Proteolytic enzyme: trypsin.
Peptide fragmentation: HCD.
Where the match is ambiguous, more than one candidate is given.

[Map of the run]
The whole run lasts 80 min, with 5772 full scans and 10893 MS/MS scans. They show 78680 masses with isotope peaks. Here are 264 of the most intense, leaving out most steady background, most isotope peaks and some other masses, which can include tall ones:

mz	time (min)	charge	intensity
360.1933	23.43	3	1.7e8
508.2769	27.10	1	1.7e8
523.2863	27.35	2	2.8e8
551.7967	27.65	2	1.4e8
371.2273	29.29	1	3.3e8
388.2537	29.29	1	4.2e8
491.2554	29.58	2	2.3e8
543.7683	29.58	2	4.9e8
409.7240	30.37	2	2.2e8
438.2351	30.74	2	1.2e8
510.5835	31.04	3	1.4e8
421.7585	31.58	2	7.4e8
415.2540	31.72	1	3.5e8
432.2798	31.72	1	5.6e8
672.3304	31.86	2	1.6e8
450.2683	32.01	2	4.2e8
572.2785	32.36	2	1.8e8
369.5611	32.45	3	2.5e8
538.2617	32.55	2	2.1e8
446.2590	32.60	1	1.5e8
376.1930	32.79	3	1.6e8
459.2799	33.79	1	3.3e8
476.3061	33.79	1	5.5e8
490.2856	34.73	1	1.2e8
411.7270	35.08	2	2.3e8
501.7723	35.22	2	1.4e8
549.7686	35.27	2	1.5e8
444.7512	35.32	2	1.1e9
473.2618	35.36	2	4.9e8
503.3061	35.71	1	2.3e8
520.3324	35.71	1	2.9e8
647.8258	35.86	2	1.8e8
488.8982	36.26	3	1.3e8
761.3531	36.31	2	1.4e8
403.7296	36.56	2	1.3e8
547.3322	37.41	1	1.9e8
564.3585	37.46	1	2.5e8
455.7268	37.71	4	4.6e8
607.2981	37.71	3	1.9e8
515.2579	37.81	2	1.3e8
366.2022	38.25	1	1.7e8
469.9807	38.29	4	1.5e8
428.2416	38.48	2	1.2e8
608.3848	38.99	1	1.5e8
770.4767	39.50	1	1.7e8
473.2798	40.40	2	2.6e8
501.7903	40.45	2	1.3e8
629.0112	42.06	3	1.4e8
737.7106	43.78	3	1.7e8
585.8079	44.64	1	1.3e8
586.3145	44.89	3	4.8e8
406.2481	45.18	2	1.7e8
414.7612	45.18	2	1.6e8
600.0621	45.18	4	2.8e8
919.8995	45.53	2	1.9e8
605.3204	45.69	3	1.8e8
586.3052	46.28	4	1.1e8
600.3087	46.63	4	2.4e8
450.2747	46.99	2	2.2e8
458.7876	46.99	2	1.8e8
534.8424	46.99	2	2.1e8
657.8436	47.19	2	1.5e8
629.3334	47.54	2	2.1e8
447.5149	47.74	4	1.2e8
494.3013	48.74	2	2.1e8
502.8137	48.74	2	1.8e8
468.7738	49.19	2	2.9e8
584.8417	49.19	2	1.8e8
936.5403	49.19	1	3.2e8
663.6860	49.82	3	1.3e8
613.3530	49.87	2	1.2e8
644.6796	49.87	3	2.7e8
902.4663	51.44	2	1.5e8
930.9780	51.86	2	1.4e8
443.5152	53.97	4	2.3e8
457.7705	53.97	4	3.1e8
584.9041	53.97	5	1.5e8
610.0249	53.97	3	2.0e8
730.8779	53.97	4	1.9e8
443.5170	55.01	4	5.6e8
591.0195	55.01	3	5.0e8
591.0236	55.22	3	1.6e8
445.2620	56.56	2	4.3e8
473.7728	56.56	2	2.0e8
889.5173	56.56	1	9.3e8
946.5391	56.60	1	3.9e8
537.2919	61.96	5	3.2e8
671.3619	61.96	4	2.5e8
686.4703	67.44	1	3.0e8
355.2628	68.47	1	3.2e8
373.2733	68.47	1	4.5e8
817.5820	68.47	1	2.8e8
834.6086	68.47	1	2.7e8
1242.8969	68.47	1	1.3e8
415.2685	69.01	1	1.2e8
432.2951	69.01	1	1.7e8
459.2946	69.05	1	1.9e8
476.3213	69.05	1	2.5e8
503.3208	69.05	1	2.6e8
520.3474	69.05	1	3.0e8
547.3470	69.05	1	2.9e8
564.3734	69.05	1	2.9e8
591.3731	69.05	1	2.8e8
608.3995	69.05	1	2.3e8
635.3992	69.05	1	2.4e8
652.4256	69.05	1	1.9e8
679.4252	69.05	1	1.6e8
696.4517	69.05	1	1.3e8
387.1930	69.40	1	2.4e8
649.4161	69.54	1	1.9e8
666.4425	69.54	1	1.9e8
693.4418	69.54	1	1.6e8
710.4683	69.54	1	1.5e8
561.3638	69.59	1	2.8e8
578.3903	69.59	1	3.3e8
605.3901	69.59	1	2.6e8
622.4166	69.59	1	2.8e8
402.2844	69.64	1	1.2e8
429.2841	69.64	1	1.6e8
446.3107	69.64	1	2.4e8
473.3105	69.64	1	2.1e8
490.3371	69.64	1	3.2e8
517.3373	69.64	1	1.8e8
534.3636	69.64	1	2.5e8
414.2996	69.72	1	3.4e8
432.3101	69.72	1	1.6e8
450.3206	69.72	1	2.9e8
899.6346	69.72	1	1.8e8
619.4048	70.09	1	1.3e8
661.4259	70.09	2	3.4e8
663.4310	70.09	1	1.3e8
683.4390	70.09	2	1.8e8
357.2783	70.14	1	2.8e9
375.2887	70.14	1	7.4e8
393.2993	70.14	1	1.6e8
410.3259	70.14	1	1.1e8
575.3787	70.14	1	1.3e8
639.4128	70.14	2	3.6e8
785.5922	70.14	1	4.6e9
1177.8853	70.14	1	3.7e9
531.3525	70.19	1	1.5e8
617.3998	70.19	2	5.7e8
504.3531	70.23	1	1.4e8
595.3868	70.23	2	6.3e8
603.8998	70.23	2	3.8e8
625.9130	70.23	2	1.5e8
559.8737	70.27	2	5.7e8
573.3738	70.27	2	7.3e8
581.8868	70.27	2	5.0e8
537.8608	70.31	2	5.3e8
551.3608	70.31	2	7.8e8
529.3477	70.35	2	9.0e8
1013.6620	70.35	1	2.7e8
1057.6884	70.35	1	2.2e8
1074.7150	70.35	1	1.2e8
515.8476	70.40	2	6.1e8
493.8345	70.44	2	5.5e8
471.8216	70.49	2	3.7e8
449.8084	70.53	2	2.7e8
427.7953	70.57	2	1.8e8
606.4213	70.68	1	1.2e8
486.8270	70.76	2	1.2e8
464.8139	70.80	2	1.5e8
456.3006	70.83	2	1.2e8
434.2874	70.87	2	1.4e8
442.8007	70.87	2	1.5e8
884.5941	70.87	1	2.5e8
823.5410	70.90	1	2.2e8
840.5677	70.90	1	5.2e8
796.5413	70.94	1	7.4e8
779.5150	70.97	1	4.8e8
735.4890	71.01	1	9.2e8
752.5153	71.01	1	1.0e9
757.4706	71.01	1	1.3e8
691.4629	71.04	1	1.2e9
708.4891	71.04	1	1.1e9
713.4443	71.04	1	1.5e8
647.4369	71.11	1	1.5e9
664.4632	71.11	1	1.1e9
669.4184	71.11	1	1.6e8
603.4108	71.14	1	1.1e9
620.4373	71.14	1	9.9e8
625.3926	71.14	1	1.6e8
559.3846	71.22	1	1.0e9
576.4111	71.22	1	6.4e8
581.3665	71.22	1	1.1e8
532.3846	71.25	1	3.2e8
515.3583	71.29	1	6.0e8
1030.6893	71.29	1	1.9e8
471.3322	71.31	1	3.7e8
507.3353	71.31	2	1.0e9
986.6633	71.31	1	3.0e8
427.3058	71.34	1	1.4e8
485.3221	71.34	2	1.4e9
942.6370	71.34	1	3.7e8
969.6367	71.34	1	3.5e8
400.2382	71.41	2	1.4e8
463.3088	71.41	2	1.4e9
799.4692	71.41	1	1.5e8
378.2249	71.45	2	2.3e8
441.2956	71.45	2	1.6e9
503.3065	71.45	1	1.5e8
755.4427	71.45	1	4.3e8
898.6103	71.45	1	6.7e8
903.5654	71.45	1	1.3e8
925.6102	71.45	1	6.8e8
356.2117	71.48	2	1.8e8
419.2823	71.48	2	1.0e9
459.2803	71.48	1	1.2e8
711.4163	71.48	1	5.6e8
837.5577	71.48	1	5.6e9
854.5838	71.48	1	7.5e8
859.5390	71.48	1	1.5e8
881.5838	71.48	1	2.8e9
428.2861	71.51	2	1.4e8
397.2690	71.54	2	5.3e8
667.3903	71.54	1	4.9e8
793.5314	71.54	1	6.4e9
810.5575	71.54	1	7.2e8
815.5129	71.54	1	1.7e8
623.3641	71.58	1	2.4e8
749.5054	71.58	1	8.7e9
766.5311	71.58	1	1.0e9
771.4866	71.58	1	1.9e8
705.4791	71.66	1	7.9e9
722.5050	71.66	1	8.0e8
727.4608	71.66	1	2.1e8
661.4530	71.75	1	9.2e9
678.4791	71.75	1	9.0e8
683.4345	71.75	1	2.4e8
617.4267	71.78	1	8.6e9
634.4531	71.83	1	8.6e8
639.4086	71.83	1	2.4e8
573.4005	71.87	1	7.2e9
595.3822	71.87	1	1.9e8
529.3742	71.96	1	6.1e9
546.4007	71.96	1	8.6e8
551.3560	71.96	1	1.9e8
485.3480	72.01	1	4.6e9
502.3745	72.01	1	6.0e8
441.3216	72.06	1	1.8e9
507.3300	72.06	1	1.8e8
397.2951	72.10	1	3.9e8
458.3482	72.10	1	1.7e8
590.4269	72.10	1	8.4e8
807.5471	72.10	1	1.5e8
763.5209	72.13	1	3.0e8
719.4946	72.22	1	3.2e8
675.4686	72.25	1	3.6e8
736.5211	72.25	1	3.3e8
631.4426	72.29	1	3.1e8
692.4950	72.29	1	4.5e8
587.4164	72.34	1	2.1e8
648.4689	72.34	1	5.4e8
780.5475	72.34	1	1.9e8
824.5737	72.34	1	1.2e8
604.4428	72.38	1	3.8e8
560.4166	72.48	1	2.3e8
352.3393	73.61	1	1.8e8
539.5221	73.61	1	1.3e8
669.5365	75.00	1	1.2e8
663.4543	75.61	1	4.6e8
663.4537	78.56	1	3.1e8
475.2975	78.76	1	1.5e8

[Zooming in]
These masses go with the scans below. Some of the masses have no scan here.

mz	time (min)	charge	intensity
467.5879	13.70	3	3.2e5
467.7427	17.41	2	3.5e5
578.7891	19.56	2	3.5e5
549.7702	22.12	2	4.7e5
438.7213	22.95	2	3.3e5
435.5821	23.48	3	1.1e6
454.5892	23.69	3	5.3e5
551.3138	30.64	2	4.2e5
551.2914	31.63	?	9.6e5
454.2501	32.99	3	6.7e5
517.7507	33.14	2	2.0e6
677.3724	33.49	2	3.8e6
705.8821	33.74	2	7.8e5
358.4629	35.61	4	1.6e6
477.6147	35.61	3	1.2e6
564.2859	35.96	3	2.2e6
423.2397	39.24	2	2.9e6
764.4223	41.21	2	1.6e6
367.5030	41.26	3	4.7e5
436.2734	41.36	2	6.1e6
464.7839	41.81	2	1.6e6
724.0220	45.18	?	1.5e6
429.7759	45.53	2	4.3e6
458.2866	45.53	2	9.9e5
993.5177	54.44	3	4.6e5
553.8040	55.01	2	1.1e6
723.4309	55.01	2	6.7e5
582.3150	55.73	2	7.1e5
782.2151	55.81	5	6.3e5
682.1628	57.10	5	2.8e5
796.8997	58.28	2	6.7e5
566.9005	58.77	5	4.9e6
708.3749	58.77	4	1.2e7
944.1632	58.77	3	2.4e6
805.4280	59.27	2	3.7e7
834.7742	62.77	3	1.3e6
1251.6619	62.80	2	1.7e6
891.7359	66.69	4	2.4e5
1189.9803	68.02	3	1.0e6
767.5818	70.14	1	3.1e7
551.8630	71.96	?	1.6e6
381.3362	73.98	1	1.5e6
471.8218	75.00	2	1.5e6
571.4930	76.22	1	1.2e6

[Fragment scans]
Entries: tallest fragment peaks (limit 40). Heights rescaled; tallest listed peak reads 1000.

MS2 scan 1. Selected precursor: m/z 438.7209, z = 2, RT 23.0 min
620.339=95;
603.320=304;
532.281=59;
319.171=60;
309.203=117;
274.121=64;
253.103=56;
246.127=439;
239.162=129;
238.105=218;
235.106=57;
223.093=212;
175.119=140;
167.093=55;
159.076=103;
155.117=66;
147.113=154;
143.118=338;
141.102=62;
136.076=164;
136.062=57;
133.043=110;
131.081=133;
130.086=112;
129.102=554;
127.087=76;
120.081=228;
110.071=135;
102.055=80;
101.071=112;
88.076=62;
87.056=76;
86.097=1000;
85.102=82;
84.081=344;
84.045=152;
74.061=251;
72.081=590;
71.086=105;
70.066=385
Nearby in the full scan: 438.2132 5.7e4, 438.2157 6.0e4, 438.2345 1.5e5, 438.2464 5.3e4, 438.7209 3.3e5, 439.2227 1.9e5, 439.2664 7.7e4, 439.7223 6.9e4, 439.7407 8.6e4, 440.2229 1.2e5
Interpretation: C[Carbamidomethyl]IANVGSR
How sure: possible, 55%
Identified fragments: 175.12 (y1); 319.17 (y3); 532.28 (y5); 603.32 (y6); 274.12 (b2); 133.04 (a1); 246.13 (a2); 72.08 (imm V); 86.10 (imm L/I); 87.06 (imm N)

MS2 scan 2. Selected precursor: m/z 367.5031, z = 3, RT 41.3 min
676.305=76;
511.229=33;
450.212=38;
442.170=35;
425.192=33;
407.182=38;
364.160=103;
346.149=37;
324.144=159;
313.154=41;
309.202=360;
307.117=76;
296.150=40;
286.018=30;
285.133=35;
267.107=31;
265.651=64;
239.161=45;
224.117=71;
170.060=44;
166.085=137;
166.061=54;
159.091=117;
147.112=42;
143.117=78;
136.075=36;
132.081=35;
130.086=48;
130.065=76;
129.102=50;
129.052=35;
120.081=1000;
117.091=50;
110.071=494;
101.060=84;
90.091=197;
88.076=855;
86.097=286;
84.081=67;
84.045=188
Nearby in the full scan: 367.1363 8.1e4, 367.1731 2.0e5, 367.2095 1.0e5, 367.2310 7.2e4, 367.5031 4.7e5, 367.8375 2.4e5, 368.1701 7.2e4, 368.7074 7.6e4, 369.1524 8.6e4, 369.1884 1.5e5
Interpretation: TWHPEHFF
How sure: probable, 85%
Identified fragments: 166.09 (y1); 313.15 (y2); 450.21 (y3); 676.31 (y5); 407.18 (y6^2); 425.19 (b3); 346.15 (int. HPE-H2O); 364.16 (int. HPE); 511.23 (int. PEHF); 84.05 (imm E-H2O); 110.07 (imm H); 120.08 (imm F); 159.09 (imm W)

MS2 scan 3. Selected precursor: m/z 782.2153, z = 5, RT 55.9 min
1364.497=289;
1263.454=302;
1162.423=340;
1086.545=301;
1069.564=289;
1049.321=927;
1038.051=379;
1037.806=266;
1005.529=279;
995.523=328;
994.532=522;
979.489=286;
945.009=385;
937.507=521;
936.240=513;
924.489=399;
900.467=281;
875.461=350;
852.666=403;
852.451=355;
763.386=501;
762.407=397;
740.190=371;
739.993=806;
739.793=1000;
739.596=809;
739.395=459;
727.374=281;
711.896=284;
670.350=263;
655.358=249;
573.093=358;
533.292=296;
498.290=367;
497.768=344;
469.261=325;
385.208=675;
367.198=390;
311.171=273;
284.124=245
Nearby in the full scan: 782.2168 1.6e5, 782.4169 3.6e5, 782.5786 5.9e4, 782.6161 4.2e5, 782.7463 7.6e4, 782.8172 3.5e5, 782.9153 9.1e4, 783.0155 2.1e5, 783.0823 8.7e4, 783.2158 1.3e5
Interpretation: VDPVNFKLLSHC[Carbamidomethyl]LLVTLASHHPADFTPAVH[Carbamidomethyl]ASLDK
How sure: unlikely, 35%
Identified fragments: 533.29 (y5); 727.37 (y6); 994.53 (y9); 497.77 (y9^2); 763.39 (y14^2); 979.49 (y18^2); 1086.55 (y20^2); 739.40 (y33^5); 762.41 (b13^2); 739.60 (y33^5 iso1); 739.79 (y33^5 iso2); 739.99 (y33^5 iso3)

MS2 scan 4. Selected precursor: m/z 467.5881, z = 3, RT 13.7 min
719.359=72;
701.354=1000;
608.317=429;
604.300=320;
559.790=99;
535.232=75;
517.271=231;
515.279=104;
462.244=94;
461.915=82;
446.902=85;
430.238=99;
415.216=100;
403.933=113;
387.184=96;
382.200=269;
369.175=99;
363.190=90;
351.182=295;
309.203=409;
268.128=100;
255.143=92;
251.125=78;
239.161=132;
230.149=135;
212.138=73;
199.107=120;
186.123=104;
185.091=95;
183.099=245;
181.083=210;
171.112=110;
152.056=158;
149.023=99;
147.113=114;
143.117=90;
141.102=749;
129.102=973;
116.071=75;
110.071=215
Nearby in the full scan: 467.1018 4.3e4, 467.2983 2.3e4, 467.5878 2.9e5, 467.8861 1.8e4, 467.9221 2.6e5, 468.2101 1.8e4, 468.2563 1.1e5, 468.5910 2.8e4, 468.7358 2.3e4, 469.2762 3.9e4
Interpretation: [Carbamidomethyl]-KPTSTKPSSSAPR
How sure: likely, 75%
Could also be: K[Carbamidomethyl]PTSTKPSSSAPR, unlikely, 15%
Identified fragments (best match): 430.24 (y4); 517.27 (y5); 604.30 (y6); 701.35 (y7); 351.18 (y7^2); 559.79 (y11^2); 608.32 (y12^2); 186.12 (b1); 255.14 (y2-NH3); 461.92 (precursor-NH3^3); 387.18 (int. PTST); 515.28 (int. PTSTK)

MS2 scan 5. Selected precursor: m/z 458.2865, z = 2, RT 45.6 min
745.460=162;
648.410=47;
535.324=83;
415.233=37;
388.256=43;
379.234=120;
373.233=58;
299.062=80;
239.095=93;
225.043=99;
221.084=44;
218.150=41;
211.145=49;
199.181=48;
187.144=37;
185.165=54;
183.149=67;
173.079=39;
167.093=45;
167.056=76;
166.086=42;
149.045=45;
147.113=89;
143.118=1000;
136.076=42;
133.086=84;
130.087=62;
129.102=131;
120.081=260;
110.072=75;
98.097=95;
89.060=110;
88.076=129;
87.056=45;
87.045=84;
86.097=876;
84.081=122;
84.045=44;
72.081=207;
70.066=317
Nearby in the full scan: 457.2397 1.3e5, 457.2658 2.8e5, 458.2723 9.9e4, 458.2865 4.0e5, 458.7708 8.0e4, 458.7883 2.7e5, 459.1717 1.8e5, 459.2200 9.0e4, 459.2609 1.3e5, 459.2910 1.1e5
Interpretation: [Carbamidomethyl]-LPLFGLAK
How sure: likely, 75%
Identified fragments: 147.11 (y1); 218.15 (y2); 388.26 (y4); 535.32 (y5); 648.41 (y6); 745.46 (y7); 373.23 (y7^2); 129.10 (y1-H2O); 130.09 (y1-NH3); 143.12 (a1); 183.15 (int. PL-CO); 211.15 (int. PL); 415.23 (int. PLFG); 70.07 (imm P); 84.08 (imm K-NH3); 86.10 (imm L/I); 120.08 (imm F)

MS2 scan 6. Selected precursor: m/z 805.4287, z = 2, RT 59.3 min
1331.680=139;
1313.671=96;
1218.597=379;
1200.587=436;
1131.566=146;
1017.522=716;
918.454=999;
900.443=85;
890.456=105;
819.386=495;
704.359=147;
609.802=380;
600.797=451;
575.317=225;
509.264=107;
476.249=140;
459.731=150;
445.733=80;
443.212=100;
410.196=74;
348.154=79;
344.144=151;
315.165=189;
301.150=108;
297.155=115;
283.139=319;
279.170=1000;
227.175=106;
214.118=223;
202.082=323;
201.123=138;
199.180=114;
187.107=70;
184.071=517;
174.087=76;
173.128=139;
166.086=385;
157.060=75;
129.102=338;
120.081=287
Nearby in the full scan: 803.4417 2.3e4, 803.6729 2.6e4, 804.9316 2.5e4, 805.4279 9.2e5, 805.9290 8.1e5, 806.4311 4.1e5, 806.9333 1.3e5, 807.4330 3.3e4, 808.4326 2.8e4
Interpretation: KFAEVEDVVNSILF
How sure: confident, 99%
Identified fragments: 166.09 (y1); 279.17 (y2); 476.25 (b4); 575.32 (b5); 704.36 (b6); 819.39 (b7); 410.20 (b7^2); 918.45 (b8); 459.73 (b8^2); 1017.52 (b9); 509.26 (b9^2); 1131.57 (b10); 1218.60 (b11); 609.80 (b11^2); 1331.68 (b12); 900.44 (b8-H2O); 1200.59 (b11-H2O); 600.80 (b11-H2O^2); 1313.67 (b12-H2O); 890.46 (a8); 173.13 (int. SI-CO); 174.09 (int. NS-CO); 184.07 (int. NS-H2O); 199.18 (int. IL-CO); 201.12 (int. SI); 202.08 (int. NS); 214.12 (int. VN); 227.18 (int. IL); 283.14 (int. VNS-H2O); 297.16 (int. NSI-H2O); 301.15 (int. VNS); 315.17 (int. NSI); 344.14 (int. VED); 348.15 (int. FAE); 443.21 (int. VEDV); 120.08 (imm F)

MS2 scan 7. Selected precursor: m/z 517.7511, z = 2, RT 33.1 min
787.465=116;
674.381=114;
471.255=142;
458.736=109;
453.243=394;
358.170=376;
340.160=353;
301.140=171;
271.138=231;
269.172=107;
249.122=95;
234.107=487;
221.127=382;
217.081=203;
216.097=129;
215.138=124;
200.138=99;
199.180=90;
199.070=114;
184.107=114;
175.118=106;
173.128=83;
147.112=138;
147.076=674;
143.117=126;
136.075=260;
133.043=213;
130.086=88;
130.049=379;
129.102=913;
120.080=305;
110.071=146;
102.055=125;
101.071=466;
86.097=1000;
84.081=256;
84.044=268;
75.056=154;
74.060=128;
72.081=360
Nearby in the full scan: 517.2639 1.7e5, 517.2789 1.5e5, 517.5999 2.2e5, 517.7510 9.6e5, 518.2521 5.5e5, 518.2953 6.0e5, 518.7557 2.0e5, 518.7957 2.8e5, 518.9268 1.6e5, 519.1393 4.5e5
Interpretation: [Carbamidomethyl]-VNSILGC[Carbamidomethyl]SQ
How sure: likely, 75%
Identified fragments: 147.08 (y1); 234.11 (y2); 271.14 (b2); 358.17 (b3); 471.26 (b4); 130.05 (y1-NH3); 216.10 (y2-H2O); 217.08 (y2-NH3); 340.16 (b3-H2O); 453.24 (b4-H2O); 129.10 (a1); 72.08 (imm V); 84.04 (imm Q-NH3); 86.10 (imm L/I); 101.07 (imm Q); 133.04 (imm C(cam))

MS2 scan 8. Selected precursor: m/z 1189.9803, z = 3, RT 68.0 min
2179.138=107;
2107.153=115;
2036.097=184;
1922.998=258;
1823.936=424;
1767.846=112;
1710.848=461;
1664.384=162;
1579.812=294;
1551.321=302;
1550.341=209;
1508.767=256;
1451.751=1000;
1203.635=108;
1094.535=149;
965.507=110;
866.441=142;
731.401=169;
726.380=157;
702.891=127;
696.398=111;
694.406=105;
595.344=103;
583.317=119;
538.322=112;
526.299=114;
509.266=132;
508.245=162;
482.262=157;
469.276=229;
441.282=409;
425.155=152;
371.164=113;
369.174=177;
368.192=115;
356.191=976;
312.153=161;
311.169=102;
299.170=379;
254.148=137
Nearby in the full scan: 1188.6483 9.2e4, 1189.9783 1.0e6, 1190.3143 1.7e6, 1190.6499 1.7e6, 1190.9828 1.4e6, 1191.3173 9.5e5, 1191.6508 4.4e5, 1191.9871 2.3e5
Interpretation: [Carbamidomethyl]-ALGGIGPVDLLVNNAALVIMQPFLEVTKEAFDR
How sure: likely, 70%
Identified fragments: 508.25 (y4); 866.44 (y7); 965.51 (y8); 1094.54 (y9); 1451.75 (y12); 726.38 (y12^2); 1579.81 (y13); 1710.85 (y14); 1823.94 (y15); 1923.00 (y16); 2036.10 (y17); 2107.15 (y18); 1203.64 (y21^2); 1550.34 (y28^2); 299.17 (b3); 356.19 (b4); 469.28 (b5); 526.30 (b6); 441.28 (a5); 254.15 (int. GPV); 312.15 (int. PVD); 369.17 (int. GPVD); 371.16 (int. NNAA); 538.32 (int. PVDLL)

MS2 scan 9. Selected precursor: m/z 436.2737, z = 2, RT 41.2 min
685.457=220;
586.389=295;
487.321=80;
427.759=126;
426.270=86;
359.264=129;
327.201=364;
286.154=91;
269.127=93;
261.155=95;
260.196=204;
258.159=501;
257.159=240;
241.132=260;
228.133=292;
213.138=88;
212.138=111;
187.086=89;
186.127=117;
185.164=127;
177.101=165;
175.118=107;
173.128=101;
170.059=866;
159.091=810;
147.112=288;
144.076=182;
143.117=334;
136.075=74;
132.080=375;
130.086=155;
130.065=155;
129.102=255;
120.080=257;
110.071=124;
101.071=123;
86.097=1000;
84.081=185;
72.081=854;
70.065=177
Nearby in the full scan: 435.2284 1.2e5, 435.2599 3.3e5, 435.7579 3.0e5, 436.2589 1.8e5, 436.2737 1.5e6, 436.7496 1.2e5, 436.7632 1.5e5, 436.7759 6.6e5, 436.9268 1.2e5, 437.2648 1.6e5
Interpretation: WVVQVLK
How sure: confident, 99%
Identified fragments: 147.11 (y1); 260.20 (y2); 359.26 (y3); 487.32 (y4); 586.39 (y5); 685.46 (y6); 286.15 (b2); 129.10 (y1-H2O); 130.09 (y1-NH3); 258.16 (a2); 427.76 (precursor-NH3^2); 228.13 (int. VQ); 327.20 (int. VVQ); 426.27 (int. VVQV); 72.08 (imm V); 84.08 (imm K-NH3); 86.10 (imm L/I); 101.07 (imm Q); 159.09 (imm W)

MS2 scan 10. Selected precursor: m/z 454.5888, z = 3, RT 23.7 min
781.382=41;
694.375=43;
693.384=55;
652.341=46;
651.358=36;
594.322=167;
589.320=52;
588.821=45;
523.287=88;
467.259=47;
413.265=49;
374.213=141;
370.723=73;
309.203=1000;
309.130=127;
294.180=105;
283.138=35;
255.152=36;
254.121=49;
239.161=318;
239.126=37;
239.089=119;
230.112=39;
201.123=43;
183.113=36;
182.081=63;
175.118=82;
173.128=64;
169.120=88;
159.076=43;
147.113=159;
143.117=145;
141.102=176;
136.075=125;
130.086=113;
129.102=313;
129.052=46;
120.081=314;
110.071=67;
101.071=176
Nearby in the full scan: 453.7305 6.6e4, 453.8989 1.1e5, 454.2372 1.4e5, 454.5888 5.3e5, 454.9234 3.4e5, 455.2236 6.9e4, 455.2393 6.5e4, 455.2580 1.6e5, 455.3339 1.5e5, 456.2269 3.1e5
Interpretation: [Carbamidomethyl]-KRPETVATQFK
How sure: probable, 85%
Identified fragments: 147.11 (y1); 294.18 (y2); 523.29 (y4); 594.32 (y5); 693.38 (y6); 588.82 (y10^2); 129.10 (y1-H2O); 130.09 (y1-NH3); 651.36 (b5-H2O); 652.34 (b5-NH3); 101.07 (imm Q); 120.08 (imm F); 589.32 (y10^2 iso1)

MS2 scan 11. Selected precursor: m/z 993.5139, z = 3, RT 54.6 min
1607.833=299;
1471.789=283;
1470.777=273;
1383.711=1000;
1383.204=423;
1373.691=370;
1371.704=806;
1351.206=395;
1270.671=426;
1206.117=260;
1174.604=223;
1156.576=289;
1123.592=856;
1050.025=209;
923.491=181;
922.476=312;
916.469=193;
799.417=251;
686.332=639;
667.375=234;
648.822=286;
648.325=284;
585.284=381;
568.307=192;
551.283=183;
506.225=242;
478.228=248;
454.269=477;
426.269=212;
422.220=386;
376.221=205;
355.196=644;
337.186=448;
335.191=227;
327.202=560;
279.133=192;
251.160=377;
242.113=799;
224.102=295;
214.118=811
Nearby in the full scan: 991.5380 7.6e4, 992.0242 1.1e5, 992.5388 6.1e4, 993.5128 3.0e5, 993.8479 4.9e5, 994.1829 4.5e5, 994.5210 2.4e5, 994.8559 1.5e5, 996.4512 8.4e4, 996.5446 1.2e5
Interpretation: [Carbamidomethyl]-GVPGSIVNVSSM[Oxidation]VAHVTFPNLITYSSTK
How sure: possible, 55%
Identified fragments: 335.19 (y3); 422.22 (y4); 585.28 (y5); 686.33 (y6); 799.42 (y7); 1123.59 (y10); 1270.67 (y11); 1470.78 (y13); 1050.03 (y19^2); 1156.58 (y21^2); 1206.12 (y22^2); 1383.20 (y26^2); 922.48 (y26^3); 214.12 (b2); 568.31 (b6); 667.38 (b7); 1371.70 (b14); 1607.83 (b16); 1351.21 (y26-CH4SO^2); 224.10 (int. PGS-H2O); 242.11 (int. PGS); 327.20 (int. IVN); 355.20 (int. PGSI); 426.27 (int. IVNV); 1383.71 (y26^2 iso1); 1471.79 (y13 iso1)

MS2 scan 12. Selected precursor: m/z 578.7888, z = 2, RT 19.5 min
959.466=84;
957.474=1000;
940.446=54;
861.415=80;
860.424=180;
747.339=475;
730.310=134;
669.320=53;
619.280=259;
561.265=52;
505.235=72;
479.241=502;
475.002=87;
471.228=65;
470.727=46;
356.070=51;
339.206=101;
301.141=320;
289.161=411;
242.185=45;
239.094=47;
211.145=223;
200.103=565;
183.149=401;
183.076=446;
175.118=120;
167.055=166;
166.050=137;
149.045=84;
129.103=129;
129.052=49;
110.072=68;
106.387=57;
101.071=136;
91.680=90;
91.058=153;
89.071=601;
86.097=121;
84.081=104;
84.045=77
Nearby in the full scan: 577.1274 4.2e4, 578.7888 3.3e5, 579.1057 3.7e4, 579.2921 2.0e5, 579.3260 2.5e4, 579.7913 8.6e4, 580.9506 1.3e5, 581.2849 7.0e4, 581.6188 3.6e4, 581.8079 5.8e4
Interpretation: AQPLQNTDNR
How sure: confident, 99%
Identified fragments: 175.12 (y1); 289.16 (y2); 505.24 (y4); 619.28 (y5); 747.34 (y6); 860.42 (y7); 957.47 (y8); 479.24 (y8^2); 200.10 (b2); 301.14 (y5-H2O^2); 730.31 (y6-NH3); 940.45 (y8-NH3); 470.73 (y8-NH3^2); 183.08 (b2-NH3); 183.15 (int. PL-CO); 211.15 (int. PL); 669.32 (int. PLQNTD); 84.05 (imm Q-NH3); 86.10 (imm L/I); 101.07 (imm Q)

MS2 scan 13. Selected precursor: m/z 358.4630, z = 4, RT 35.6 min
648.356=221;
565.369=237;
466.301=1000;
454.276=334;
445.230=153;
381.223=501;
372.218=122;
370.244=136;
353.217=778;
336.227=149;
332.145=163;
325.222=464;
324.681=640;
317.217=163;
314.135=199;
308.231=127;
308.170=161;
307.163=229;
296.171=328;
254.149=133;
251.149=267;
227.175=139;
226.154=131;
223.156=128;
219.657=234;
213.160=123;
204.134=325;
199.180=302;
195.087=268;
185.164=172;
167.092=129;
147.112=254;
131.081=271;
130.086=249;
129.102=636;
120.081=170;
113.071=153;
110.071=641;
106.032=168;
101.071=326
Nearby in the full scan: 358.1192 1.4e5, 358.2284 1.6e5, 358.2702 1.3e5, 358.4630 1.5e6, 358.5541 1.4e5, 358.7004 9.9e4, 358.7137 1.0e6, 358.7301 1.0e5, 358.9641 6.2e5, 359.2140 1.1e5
Interpretation: NMIVIVLGHHLGK
How sure: confident, 99%
Identified fragments: 147.11 (y1); 204.13 (y2); 317.22 (y3); 454.28 (y4); 296.17 (y5^2); 648.36 (y6); 324.68 (y6^2); 381.22 (y7^2); 129.10 (y1-H2O); 130.09 (y1-NH3); 308.17 (int. LGH); 332.15 (int. GHH); 445.23 (int. LGHH); 110.07 (imm H)

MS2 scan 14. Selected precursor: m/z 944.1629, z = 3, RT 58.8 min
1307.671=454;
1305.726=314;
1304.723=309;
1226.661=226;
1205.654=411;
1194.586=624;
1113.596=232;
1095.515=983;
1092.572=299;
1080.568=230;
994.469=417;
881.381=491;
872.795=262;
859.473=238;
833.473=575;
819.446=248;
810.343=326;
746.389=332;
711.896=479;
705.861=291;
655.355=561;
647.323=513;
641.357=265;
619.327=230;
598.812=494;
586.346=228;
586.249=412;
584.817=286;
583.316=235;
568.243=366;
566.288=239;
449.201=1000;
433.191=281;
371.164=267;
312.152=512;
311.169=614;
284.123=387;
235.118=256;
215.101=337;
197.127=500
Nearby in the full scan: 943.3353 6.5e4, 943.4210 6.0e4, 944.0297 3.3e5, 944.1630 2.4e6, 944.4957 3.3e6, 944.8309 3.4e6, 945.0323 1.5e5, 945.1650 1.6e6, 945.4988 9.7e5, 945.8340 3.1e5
Interpretation: VDPVNFKLLSHC[Carbamidomethyl]LLVTLASHHPADF
How sure: probable, 90%
Identified fragments: 449.20 (y4); 586.25 (y5); 810.34 (y7); 881.38 (y8); 994.47 (y9); 1095.52 (y10); 1194.59 (y11); 1307.67 (y12); 872.80 (y23^3); 215.10 (b2); 312.15 (b3); 705.86 (b12^2); 568.24 (y5-H2O); 859.47 (b15-H2O^2); 284.12 (int. PAD); 311.17 (int. PVN); 433.19 (int. ASHH)

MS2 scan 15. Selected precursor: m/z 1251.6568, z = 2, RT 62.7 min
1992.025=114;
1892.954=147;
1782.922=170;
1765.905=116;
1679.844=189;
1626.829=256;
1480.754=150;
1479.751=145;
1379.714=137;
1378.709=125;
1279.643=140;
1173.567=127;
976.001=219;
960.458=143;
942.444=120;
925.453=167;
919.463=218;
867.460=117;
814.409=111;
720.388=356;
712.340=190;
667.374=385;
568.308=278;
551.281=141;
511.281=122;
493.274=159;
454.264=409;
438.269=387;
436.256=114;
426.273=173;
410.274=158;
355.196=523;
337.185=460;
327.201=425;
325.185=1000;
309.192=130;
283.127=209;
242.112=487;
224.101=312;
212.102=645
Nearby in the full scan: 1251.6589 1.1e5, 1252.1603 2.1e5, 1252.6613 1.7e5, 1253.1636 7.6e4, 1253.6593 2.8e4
Interpretation: GVPGSIVNVSSMVAHVTFPNLITY
How sure: probable, 90%
Identified fragments: 283.13 (y2); 720.39 (y6); 867.46 (y7); 1679.84 (y15); 1892.95 (y17); 1992.03 (y18); 511.28 (b6); 1782.92 (b18); 493.27 (b6-H2O); 1765.91 (b18-NH3)

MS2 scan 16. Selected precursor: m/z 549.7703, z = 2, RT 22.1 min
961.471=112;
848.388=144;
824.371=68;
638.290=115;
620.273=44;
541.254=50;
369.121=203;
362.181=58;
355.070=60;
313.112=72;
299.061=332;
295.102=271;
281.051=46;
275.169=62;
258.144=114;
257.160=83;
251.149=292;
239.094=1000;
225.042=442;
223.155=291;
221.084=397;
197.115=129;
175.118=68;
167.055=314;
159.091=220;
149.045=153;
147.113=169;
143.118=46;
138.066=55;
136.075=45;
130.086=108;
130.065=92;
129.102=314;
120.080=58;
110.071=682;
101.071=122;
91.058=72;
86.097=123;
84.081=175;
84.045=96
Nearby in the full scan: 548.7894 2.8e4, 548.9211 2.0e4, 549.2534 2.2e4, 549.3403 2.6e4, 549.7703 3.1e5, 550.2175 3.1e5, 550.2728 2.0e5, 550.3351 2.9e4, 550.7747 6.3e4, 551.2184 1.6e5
Interpretation: HLENSGWQK
How sure: confident, 99%
Identified fragments: 147.11 (y1); 275.17 (y2); 848.39 (y7); 961.47 (y8); 251.15 (b2); 638.29 (b6); 824.37 (b7); 129.10 (y1-H2O); 130.09 (y1-NH3); 257.16 (y2-H2O); 258.14 (y2-NH3); 362.18 (b3-H2O); 620.27 (b6-H2O); 223.16 (a2); 541.25 (precursor-NH3^2); 84.05 (imm E-H2O); 84.08 (imm K-NH3); 86.10 (imm L/I); 101.07 (imm Q); 110.07 (imm H); 159.09 (imm W)

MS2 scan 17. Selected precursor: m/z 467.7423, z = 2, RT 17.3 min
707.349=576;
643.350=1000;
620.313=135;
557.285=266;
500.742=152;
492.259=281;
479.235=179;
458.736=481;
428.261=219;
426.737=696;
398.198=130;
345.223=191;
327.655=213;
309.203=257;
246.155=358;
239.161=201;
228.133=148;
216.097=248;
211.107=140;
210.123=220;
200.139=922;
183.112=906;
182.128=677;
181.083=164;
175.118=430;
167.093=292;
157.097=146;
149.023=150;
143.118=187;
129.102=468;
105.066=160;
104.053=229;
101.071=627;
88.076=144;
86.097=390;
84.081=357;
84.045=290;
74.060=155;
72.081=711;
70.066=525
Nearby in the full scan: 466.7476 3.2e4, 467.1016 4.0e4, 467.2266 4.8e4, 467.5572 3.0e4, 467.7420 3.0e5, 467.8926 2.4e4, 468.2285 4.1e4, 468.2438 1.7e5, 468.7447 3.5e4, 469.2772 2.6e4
Interpretation: QVSQM[Oxidation]VAR
How sure: confident, 99%
Identified fragments: 175.12 (y1); 246.16 (y2); 345.22 (y3); 492.26 (y4); 620.31 (y5); 707.35 (y6); 228.13 (b2); 428.26 (y4-CH4SO); 643.35 (y6-CH4SO); 210.12 (b2-H2O); 211.11 (b2-NH3); 101.07 (a1); 200.14 (a2); 458.74 (precursor-H2O^2); 72.08 (imm V); 84.05 (imm Q-NH3); 104.05 (imm M)

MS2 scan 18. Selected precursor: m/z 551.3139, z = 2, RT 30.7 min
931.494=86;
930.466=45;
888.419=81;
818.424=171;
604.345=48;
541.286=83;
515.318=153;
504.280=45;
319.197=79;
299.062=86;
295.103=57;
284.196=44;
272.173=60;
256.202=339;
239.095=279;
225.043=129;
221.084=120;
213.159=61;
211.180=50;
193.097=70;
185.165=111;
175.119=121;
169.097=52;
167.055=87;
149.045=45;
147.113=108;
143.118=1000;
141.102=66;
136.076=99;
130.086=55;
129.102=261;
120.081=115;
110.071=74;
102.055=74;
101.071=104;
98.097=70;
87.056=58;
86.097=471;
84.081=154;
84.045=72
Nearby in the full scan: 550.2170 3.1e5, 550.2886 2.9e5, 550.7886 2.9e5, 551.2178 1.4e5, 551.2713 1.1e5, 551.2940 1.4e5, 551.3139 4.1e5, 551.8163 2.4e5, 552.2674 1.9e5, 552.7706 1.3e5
Interpretation: [Carbamidomethyl]-LLSTDPVTAK
How sure: likely, 70%
Identified fragments: 147.11 (y1); 319.20 (y3); 515.32 (y5); 818.42 (y8); 284.20 (b2); 129.10 (y1-H2O); 130.09 (y1-NH3); 143.12 (a1); 256.20 (a2); 84.08 (imm K-NH3); 86.10 (imm L/I)

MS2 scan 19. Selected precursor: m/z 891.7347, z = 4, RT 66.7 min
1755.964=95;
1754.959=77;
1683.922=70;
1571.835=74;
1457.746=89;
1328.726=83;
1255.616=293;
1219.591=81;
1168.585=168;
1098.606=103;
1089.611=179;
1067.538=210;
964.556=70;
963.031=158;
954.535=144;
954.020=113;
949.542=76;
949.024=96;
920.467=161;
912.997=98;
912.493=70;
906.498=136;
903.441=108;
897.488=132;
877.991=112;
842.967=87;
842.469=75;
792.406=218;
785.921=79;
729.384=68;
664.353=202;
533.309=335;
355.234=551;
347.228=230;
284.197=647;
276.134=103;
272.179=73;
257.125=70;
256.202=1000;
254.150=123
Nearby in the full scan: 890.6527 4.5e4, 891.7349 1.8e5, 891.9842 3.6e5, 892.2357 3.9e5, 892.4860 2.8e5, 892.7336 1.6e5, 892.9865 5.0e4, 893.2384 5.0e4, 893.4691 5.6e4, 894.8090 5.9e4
Interpretation: [Carbamidomethyl]-IIAPPERKYSVWIGGSILASLSTFQQMWISK
How sure: possible, 40%
Identified fragments: 347.23 (y3); 533.31 (y4); 664.35 (y5); 792.41 (y6); 920.47 (y7); 1067.54 (y8); 1168.59 (y9); 1255.62 (y10); 284.20 (b2); 355.23 (b3); 906.50 (b16^2); 963.03 (b17^2); 1098.61 (b20^2); 903.44 (y7-NH3); 897.49 (b16-H2O^2); 954.02 (b17-H2O^2); 954.54 (b17-NH3^2); 1089.61 (b20-H2O^2); 256.20 (a2); 257.13 (int. QQ); 276.13 (int. FQ)

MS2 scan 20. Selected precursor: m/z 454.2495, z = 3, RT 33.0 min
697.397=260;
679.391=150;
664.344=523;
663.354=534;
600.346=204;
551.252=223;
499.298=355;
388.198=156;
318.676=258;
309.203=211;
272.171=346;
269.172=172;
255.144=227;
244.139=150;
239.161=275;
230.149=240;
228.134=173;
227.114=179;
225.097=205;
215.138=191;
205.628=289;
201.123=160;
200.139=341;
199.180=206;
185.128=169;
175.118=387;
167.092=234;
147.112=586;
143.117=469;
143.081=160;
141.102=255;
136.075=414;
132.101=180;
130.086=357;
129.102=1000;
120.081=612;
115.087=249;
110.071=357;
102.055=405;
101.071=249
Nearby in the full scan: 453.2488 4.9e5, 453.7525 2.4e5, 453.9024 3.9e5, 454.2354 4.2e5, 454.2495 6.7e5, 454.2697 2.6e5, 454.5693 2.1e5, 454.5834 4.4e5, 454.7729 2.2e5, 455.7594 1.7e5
Interpretation: [Carbamidomethyl]-LEGHGLPTNLPR
How sure: possible, 60%
Could also be: LEGH[Carbamidomethyl]GLPTNLPR, unlikely, 15%
Identified fragments (best match): 175.12 (y1); 272.17 (y2); 499.30 (y4); 600.35 (y5); 697.40 (y6); 551.25 (b5); 664.34 (b6); 255.14 (y2-NH3); 679.39 (y6-H2O); 143.12 (a1); 102.06 (imm E); 110.07 (imm H)

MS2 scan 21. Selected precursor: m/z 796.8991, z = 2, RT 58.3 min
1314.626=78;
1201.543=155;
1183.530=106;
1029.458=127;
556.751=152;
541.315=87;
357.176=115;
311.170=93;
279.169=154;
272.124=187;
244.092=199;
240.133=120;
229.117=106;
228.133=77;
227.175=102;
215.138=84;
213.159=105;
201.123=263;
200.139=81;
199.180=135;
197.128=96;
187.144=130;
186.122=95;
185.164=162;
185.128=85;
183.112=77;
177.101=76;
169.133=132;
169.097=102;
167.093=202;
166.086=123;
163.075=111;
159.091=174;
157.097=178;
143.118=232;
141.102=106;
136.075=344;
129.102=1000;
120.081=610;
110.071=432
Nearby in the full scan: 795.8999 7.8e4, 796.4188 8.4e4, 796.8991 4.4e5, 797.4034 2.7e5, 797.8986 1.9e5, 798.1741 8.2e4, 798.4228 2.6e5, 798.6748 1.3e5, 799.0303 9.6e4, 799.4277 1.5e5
Interpretation: WIHC[Carbamidomethyl]FEGVTAIIF
How sure: likely, 80%
Identified fragments: 166.09 (y1); 279.17 (y2); 1029.46 (b8); 1201.54 (b10); 1314.63 (b11); 556.75 (b9-H2O^2); 1183.53 (b10-H2O); 110.07 (imm H); 120.08 (imm F); 159.09 (imm W)

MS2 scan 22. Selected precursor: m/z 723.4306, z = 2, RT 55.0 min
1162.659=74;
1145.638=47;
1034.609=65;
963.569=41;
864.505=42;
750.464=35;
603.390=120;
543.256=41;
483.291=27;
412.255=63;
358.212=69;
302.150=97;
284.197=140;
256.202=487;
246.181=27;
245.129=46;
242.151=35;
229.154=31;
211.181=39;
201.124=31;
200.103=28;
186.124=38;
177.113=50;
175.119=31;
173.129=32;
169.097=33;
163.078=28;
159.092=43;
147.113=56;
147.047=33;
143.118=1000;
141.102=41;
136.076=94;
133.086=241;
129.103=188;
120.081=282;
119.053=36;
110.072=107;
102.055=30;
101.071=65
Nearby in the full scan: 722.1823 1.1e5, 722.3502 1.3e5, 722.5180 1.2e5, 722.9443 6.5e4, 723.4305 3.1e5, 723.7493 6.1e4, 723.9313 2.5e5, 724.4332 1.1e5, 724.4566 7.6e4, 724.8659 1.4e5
Interpretation: [Carbamidomethyl]-ILQAVNFPFLVK
How sure: likely, 70%
Identified fragments: 147.11 (y1); 246.18 (y2); 603.39 (y5); 750.46 (y6); 864.51 (y7); 963.57 (y8); 1034.61 (y9); 1162.66 (y10); 284.20 (b2); 412.26 (b3); 483.29 (b4); 129.10 (y1-H2O); 229.15 (y2-NH3); 1145.64 (y10-NH3); 143.12 (a1); 256.20 (a2); 200.10 (int. QA); 242.15 (int. LQ); 245.13 (int. FP); 358.21 (int. PFL); 101.07 (imm Q); 120.08 (imm F)

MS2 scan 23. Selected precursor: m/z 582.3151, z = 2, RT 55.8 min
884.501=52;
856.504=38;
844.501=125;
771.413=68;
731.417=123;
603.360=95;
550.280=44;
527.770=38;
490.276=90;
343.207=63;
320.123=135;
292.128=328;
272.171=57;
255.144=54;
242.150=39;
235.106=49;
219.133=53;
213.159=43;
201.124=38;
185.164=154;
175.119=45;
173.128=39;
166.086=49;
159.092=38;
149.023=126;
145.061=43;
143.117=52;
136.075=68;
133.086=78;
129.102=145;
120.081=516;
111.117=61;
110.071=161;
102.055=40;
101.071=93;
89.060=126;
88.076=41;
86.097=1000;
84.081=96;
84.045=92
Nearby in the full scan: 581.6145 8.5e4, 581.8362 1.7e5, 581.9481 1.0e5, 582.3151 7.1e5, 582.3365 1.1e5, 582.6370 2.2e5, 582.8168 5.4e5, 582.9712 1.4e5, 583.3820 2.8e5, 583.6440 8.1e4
Interpretation: [Carbamidomethyl]-DFLQLFAPR
How sure: possible, 60%
Could also be: D[Carbamidomethyl]FLQLFAPR, unlikely, 10%
Identified fragments (best match): 175.12 (y1); 272.17 (y2); 343.21 (y3); 490.28 (y4); 603.36 (y5); 731.42 (y6); 844.50 (y7); 320.12 (b2); 255.14 (y2-NH3); 145.06 (a1); 292.13 (a2); 242.15 (int. LQ); 84.05 (imm Q-NH3); 86.10 (imm L/I); 101.07 (imm Q); 120.08 (imm F)

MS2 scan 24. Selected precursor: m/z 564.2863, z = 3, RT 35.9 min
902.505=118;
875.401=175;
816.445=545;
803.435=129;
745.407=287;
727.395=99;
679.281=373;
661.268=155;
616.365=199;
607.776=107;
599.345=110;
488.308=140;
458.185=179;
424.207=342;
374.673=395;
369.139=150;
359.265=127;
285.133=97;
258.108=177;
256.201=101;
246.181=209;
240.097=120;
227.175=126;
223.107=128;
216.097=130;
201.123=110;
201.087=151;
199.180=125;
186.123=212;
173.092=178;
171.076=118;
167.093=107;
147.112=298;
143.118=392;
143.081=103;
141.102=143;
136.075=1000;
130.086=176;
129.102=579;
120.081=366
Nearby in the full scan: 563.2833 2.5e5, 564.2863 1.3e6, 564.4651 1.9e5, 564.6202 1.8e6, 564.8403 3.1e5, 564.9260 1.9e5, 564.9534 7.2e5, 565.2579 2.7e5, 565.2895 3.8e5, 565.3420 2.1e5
Interpretation: YSFHSGPVAEQEIVK
How sure: confident, 99%
Identified fragments: 147.11 (y1); 246.18 (y2); 359.27 (y3); 488.31 (y4); 616.37 (y5); 745.41 (y6); 816.45 (y7); 679.28 (b6); 875.40 (b8); 129.10 (y1-H2O); 130.09 (y1-NH3); 727.40 (y6-H2O); 661.27 (b6-H2O); 223.11 (a2); 173.09 (int. AE-CO); 201.09 (int. AE); 240.10 (int. EQ-H2O); 258.11 (int. EQ); 285.13 (int. FH); 458.19 (int. AEQE); 120.08 (imm F); 136.08 (imm Y)

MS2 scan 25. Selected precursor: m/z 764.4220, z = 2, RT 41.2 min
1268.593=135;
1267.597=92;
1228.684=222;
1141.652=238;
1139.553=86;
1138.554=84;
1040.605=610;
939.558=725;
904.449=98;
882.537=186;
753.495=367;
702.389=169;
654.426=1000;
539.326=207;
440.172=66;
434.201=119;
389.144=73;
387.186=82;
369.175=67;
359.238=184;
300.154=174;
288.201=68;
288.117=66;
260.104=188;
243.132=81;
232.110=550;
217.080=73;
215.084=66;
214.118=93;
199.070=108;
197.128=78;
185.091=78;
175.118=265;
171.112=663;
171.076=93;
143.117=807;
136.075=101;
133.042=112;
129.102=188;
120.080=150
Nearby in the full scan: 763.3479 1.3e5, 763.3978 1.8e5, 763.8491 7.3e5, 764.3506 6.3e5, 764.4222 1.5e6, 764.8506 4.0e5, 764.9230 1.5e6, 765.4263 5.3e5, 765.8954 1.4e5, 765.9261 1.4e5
Interpretation: GLESTTGEVPVVAIR
How sure: confident, 99%
Identified fragments: 175.12 (y1); 288.20 (y2); 359.24 (y3); 654.43 (y6); 753.50 (y7); 882.54 (y8); 939.56 (y9); 1040.61 (y10); 1141.65 (y11); 1228.68 (y12); 171.11 (b2); 300.15 (b3); 387.19 (b4); 369.18 (b4-H2O); 143.12 (a2); 197.13 (int. VP); 199.07 (int. ES-H2O); 217.08 (int. ES); 243.13 (int. LE); 288.12 (int. TGE)

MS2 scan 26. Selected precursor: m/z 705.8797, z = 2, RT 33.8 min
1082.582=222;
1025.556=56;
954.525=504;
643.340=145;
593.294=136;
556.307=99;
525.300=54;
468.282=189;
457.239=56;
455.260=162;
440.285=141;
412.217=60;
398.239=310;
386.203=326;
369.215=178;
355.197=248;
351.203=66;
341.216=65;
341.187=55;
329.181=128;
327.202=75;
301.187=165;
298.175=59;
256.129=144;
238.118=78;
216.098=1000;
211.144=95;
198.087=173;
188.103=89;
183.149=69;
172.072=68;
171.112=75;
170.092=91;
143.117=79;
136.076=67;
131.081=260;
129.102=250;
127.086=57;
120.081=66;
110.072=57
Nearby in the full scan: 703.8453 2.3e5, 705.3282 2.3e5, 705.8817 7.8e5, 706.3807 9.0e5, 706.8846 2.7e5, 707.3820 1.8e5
Interpretation: [Carbamidomethyl]-TGIGAPTISTGPPGK
How sure: likely, 75%
Identified fragments: 301.19 (y3); 398.24 (y4); 455.26 (y5); 556.31 (y6); 643.34 (y7); 954.53 (y10); 1025.56 (y11); 1082.58 (y12); 216.10 (b2); 329.18 (b3); 386.20 (b4); 457.24 (b5); 129.10 (y1-H2O); 198.09 (b2-H2O); 131.08 (a1); 188.10 (a2); 143.12 (int. GI-CO); 171.11 (int. GI); 238.12 (int. TGP-H2O); 256.13 (int. TGP)

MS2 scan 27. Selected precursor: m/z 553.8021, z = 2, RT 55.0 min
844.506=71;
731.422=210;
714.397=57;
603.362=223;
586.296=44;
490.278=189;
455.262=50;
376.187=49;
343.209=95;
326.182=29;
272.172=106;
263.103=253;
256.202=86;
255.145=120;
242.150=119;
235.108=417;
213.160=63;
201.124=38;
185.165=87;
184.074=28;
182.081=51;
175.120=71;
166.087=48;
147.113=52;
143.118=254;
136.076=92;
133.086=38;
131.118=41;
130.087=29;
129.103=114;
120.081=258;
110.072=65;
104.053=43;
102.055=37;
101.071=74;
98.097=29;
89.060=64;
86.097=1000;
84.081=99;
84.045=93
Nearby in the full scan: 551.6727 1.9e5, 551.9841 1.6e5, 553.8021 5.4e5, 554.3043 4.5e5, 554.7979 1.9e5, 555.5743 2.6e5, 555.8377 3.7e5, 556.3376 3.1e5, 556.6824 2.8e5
Interpretation: DFLQLFAPR
How sure: confident, 99%
Identified fragments: 175.12 (y1); 272.17 (y2); 343.21 (y3); 490.28 (y4); 603.36 (y5); 731.42 (y6); 844.51 (y7); 263.10 (b2); 376.19 (b3); 255.15 (y2-NH3); 326.18 (y3-NH3); 714.40 (y6-NH3); 235.11 (a2); 242.15 (int. LQ); 84.05 (imm Q-NH3); 86.10 (imm L/I); 101.07 (imm Q); 120.08 (imm F)

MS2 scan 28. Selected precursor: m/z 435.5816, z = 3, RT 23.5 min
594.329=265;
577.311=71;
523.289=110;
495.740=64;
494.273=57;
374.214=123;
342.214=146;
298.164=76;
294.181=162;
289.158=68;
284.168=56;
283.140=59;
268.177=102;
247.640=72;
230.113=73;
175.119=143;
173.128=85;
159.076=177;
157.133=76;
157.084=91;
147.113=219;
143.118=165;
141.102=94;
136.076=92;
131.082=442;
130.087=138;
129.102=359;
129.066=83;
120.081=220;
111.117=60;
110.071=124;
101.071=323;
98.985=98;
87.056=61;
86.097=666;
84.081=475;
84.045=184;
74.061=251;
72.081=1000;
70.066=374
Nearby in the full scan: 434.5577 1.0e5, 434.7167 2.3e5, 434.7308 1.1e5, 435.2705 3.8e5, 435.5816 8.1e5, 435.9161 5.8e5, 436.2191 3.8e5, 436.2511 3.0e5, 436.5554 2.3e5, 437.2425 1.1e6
Compared with scan 10, this peptide measures about 57.02 Da lighter. The peaks in common include that scan's y1, y2, y4 and y5.
Interpretation: KRPETVATQFK
How sure: probable, 90%
Identified fragments: 147.11 (y1); 74.06 (y1^2); 294.18 (y2); 523.29 (y4); 594.33 (y5); 129.10 (y1-H2O); 130.09 (y1-NH3); 289.16 (y5-NH3^2); 268.18 (b2-NH3); 494.27 (b4-NH3); 247.64 (b4-NH3^2); 298.16 (b5-NH3^2); 230.11 (int. TQ); 70.07 (imm P); 72.08 (imm V); 84.05 (imm E-H2O); 84.08 (imm K-NH3); 101.07 (imm Q); 120.08 (imm F)

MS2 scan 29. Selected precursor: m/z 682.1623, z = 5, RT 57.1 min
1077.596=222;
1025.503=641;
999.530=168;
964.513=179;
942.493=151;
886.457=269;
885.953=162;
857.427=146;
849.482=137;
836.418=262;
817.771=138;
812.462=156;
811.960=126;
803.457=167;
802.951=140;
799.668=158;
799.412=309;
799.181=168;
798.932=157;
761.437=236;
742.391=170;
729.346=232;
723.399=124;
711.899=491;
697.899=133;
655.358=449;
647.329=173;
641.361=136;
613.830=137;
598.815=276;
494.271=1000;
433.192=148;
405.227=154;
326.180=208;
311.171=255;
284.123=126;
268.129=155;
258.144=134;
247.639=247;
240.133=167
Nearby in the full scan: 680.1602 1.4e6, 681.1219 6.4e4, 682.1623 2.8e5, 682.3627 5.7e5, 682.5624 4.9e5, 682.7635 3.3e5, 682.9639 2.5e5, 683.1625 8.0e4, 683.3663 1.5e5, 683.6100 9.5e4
Interpretation: VDPVNFKLLSHC[Carbamidomethyl]LLVTLASHHPADFTPAVHA
How sure: probable, 90%
Identified fragments: 326.18 (y3); 494.27 (y5); 247.64 (y5^2); 742.39 (y7); 857.43 (y8); 1025.50 (y10); 729.35 (y14^2); 836.42 (y16^2); 885.95 (y17^2); 942.49 (y18^2); 999.53 (y27^3); 284.12 (int. PAD); 311.17 (int. PVN); 405.23 (int. PAVH); 433.19 (int. ASHH); 886.46 (y17^2 iso1)

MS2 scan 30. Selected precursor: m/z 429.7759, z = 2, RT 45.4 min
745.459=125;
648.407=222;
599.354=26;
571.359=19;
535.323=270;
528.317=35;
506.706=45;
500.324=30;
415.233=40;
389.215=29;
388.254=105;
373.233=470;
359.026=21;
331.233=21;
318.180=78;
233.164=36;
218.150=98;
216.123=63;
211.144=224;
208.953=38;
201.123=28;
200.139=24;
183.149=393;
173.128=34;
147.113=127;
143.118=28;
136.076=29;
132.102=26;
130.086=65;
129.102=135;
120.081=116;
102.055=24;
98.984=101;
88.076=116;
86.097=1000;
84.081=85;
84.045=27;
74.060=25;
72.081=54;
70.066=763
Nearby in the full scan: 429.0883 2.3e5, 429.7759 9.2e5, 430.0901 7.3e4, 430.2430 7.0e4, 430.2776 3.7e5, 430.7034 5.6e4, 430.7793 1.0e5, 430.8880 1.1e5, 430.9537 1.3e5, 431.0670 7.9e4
Interpretation: LPLFGLAK
How sure: confident, 99%
Identified fragments: 147.11 (y1); 218.15 (y2); 331.23 (y3); 388.25 (y4); 535.32 (y5); 648.41 (y6); 745.46 (y7); 373.23 (y7^2); 211.14 (b2); 528.32 (b5); 129.10 (y1-H2O); 130.09 (y1-NH3); 200.14 (y2-H2O); 201.12 (y2-NH3); 183.15 (a2); 500.32 (a5); 318.18 (int. LFG); 389.22 (int. FGLA); 415.23 (int. PLFG); 599.35 (int. PLFGLA); 70.07 (imm P); 84.08 (imm K-NH3); 86.10 (imm L/I); 120.08 (imm F)

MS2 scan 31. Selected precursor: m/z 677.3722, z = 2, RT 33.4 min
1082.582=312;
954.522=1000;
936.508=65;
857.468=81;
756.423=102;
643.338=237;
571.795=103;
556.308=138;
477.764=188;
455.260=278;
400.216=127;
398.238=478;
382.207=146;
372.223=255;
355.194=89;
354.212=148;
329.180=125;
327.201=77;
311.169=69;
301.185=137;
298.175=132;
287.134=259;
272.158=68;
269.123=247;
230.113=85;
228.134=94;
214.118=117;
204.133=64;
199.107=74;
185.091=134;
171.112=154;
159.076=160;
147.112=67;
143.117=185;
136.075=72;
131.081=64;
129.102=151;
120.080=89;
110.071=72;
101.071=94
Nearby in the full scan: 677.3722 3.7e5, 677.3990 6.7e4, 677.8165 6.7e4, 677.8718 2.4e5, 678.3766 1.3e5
Interpretation: TGIGAPTISTGPPGK
How sure: confident, 99%
Identified fragments: 147.11 (y1); 204.13 (y2); 301.19 (y3); 398.24 (y4); 455.26 (y5); 556.31 (y6); 643.34 (y7); 756.42 (y8); 857.47 (y9); 954.52 (y10); 477.76 (y10^2); 1082.58 (y12); 159.08 (b2); 272.16 (b3); 329.18 (b4); 400.22 (b5); 129.10 (y1-H2O); 936.51 (y10-H2O); 311.17 (b4-H2O); 382.21 (b5-H2O); 131.08 (a2); 372.22 (a5); 143.12 (int. GI-CO); 171.11 (int. GI); 199.11 (int. PT); 228.13 (int. GIG)

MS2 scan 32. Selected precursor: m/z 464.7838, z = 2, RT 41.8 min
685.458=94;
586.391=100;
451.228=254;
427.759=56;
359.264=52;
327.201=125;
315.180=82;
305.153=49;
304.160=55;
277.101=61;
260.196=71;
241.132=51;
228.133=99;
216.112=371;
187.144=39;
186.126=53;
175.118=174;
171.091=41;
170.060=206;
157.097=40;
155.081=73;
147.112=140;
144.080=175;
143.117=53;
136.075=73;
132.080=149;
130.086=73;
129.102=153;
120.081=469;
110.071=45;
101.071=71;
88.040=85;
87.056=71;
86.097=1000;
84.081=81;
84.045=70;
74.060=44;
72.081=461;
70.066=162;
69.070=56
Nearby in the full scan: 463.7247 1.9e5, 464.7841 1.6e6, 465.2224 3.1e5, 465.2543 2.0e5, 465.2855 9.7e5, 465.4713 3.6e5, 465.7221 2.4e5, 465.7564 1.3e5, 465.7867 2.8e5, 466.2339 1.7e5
Relative to scan 9, the neutral mass is about 57.02 Da heavier. Recurring here: that scan's y1, y2, y3, y5 and y6.
Interpretation: [Carbamidomethyl]-WVVQVLK
How sure: likely, 75%
Identified fragments: 147.11 (y1); 260.20 (y2); 359.26 (y3); 586.39 (y5); 685.46 (y6); 129.10 (y1-H2O); 130.09 (y1-NH3); 216.11 (a1); 315.18 (a2); 228.13 (int. VQ); 327.20 (int. VVQ); 72.08 (imm V); 84.05 (imm Q-NH3); 84.08 (imm K-NH3); 86.10 (imm L/I); 101.07 (imm Q)

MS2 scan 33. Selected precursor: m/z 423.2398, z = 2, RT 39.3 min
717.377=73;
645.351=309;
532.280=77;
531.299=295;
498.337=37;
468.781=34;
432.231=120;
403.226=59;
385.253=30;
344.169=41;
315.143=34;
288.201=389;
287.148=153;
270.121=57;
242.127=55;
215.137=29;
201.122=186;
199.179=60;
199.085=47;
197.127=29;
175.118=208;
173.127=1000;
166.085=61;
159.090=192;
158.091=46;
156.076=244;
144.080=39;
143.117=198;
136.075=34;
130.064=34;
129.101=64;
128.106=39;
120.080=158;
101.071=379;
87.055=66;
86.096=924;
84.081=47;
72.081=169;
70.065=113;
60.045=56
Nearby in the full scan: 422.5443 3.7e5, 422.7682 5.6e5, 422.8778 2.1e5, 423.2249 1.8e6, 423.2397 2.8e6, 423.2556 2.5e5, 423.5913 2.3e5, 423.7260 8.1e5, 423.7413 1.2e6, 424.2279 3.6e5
Interpretation: SILEDLR
How sure: likely, 75%
Identified fragments: 175.12 (y1); 288.20 (y2); 403.23 (y3); 645.35 (y5); 201.12 (b2); 158.09 (y1-NH3); 60.05 (a1); 173.13 (a2); 86.10 (imm L/I)

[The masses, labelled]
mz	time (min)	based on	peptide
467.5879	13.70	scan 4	[Carbamidomethyl]-KPTSTKPSSSAPR (site uncertain)
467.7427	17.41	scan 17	QVSQM[Oxidation]VAR
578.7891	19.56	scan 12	AQPLQNTDNR
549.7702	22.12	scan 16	HLENSGWQK
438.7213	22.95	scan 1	C[Carbamidomethyl]IANVGSR (uncertain)
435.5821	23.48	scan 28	KRPETVATQFK
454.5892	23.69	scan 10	[Carbamidomethyl]-KRPETVATQFK
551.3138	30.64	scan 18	[Carbamidomethyl]-LLSTDPVTAK (uncertain)
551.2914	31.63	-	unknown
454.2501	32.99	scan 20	[Carbamidomethyl]-LEGHGLPTNLPR (uncertain)
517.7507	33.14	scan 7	[Carbamidomethyl]-VNSILGC[Carbamidomethyl]SQ (uncertain)
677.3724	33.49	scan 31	TGIGAPTISTGPPGK
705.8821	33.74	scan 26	[Carbamidomethyl]-TGIGAPTISTGPPGK (uncertain)
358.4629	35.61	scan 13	NMIVIVLGHHLGK
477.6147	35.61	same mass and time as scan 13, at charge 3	NMIVIVLGHHLGK
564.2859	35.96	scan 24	YSFHSGPVAEQEIVK
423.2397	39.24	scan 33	SILEDLR (uncertain)
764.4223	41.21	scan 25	GLESTTGEVPVVAIR
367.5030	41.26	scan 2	TWHPEHFF
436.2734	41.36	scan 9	WVVQVLK
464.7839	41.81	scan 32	[Carbamidomethyl]-WVVQVLK (uncertain)
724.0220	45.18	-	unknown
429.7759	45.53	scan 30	LPLFGLAK
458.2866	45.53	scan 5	[Carbamidomethyl]-LPLFGLAK (uncertain)
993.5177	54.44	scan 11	[Carbamidomethyl]-GVPGSIVNVSSM[Oxidation]VAHVTFPNLITYSSTK (uncertain)
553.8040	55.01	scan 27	DFLQLFAPR
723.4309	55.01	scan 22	[Carbamidomethyl]-ILQAVNFPFLVK (uncertain)
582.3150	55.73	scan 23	[Carbamidomethyl]-DFLQLFAPR (uncertain)
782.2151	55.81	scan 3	VDPVNFKLLSHC[Carbamidomethyl]LLVTLASHHPADFTPAVH[Carbamidomethyl]ASLDK (only a guess)
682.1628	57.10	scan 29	VDPVNFKLLSHC[Carbamidomethyl]LLVTLASHHPADFTPAVHA
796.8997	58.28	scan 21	WIHC[Carbamidomethyl]FEGVTAIIF (uncertain)
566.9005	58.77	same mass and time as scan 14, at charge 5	VDPVNFKLLSHC[Carbamidomethyl]LLVTLASHHPADF
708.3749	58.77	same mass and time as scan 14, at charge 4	VDPVNFKLLSHC[Carbamidomethyl]LLVTLASHHPADF
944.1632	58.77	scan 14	VDPVNFKLLSHC[Carbamidomethyl]LLVTLASHHPADF
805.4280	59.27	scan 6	KFAEVEDVVNSILF
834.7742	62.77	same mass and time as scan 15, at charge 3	GVPGSIVNVSSMVAHVTFPNLITY
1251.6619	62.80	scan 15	GVPGSIVNVSSMVAHVTFPNLITY
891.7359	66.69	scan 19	[Carbamidomethyl]-IIAPPERKYSVWIGGSILASLSTFQQMWISK (only a guess)
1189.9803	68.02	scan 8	[Carbamidomethyl]-ALGGIGPVDLLVNNAALVIMQPFLEVTKEAFDR (uncertain)
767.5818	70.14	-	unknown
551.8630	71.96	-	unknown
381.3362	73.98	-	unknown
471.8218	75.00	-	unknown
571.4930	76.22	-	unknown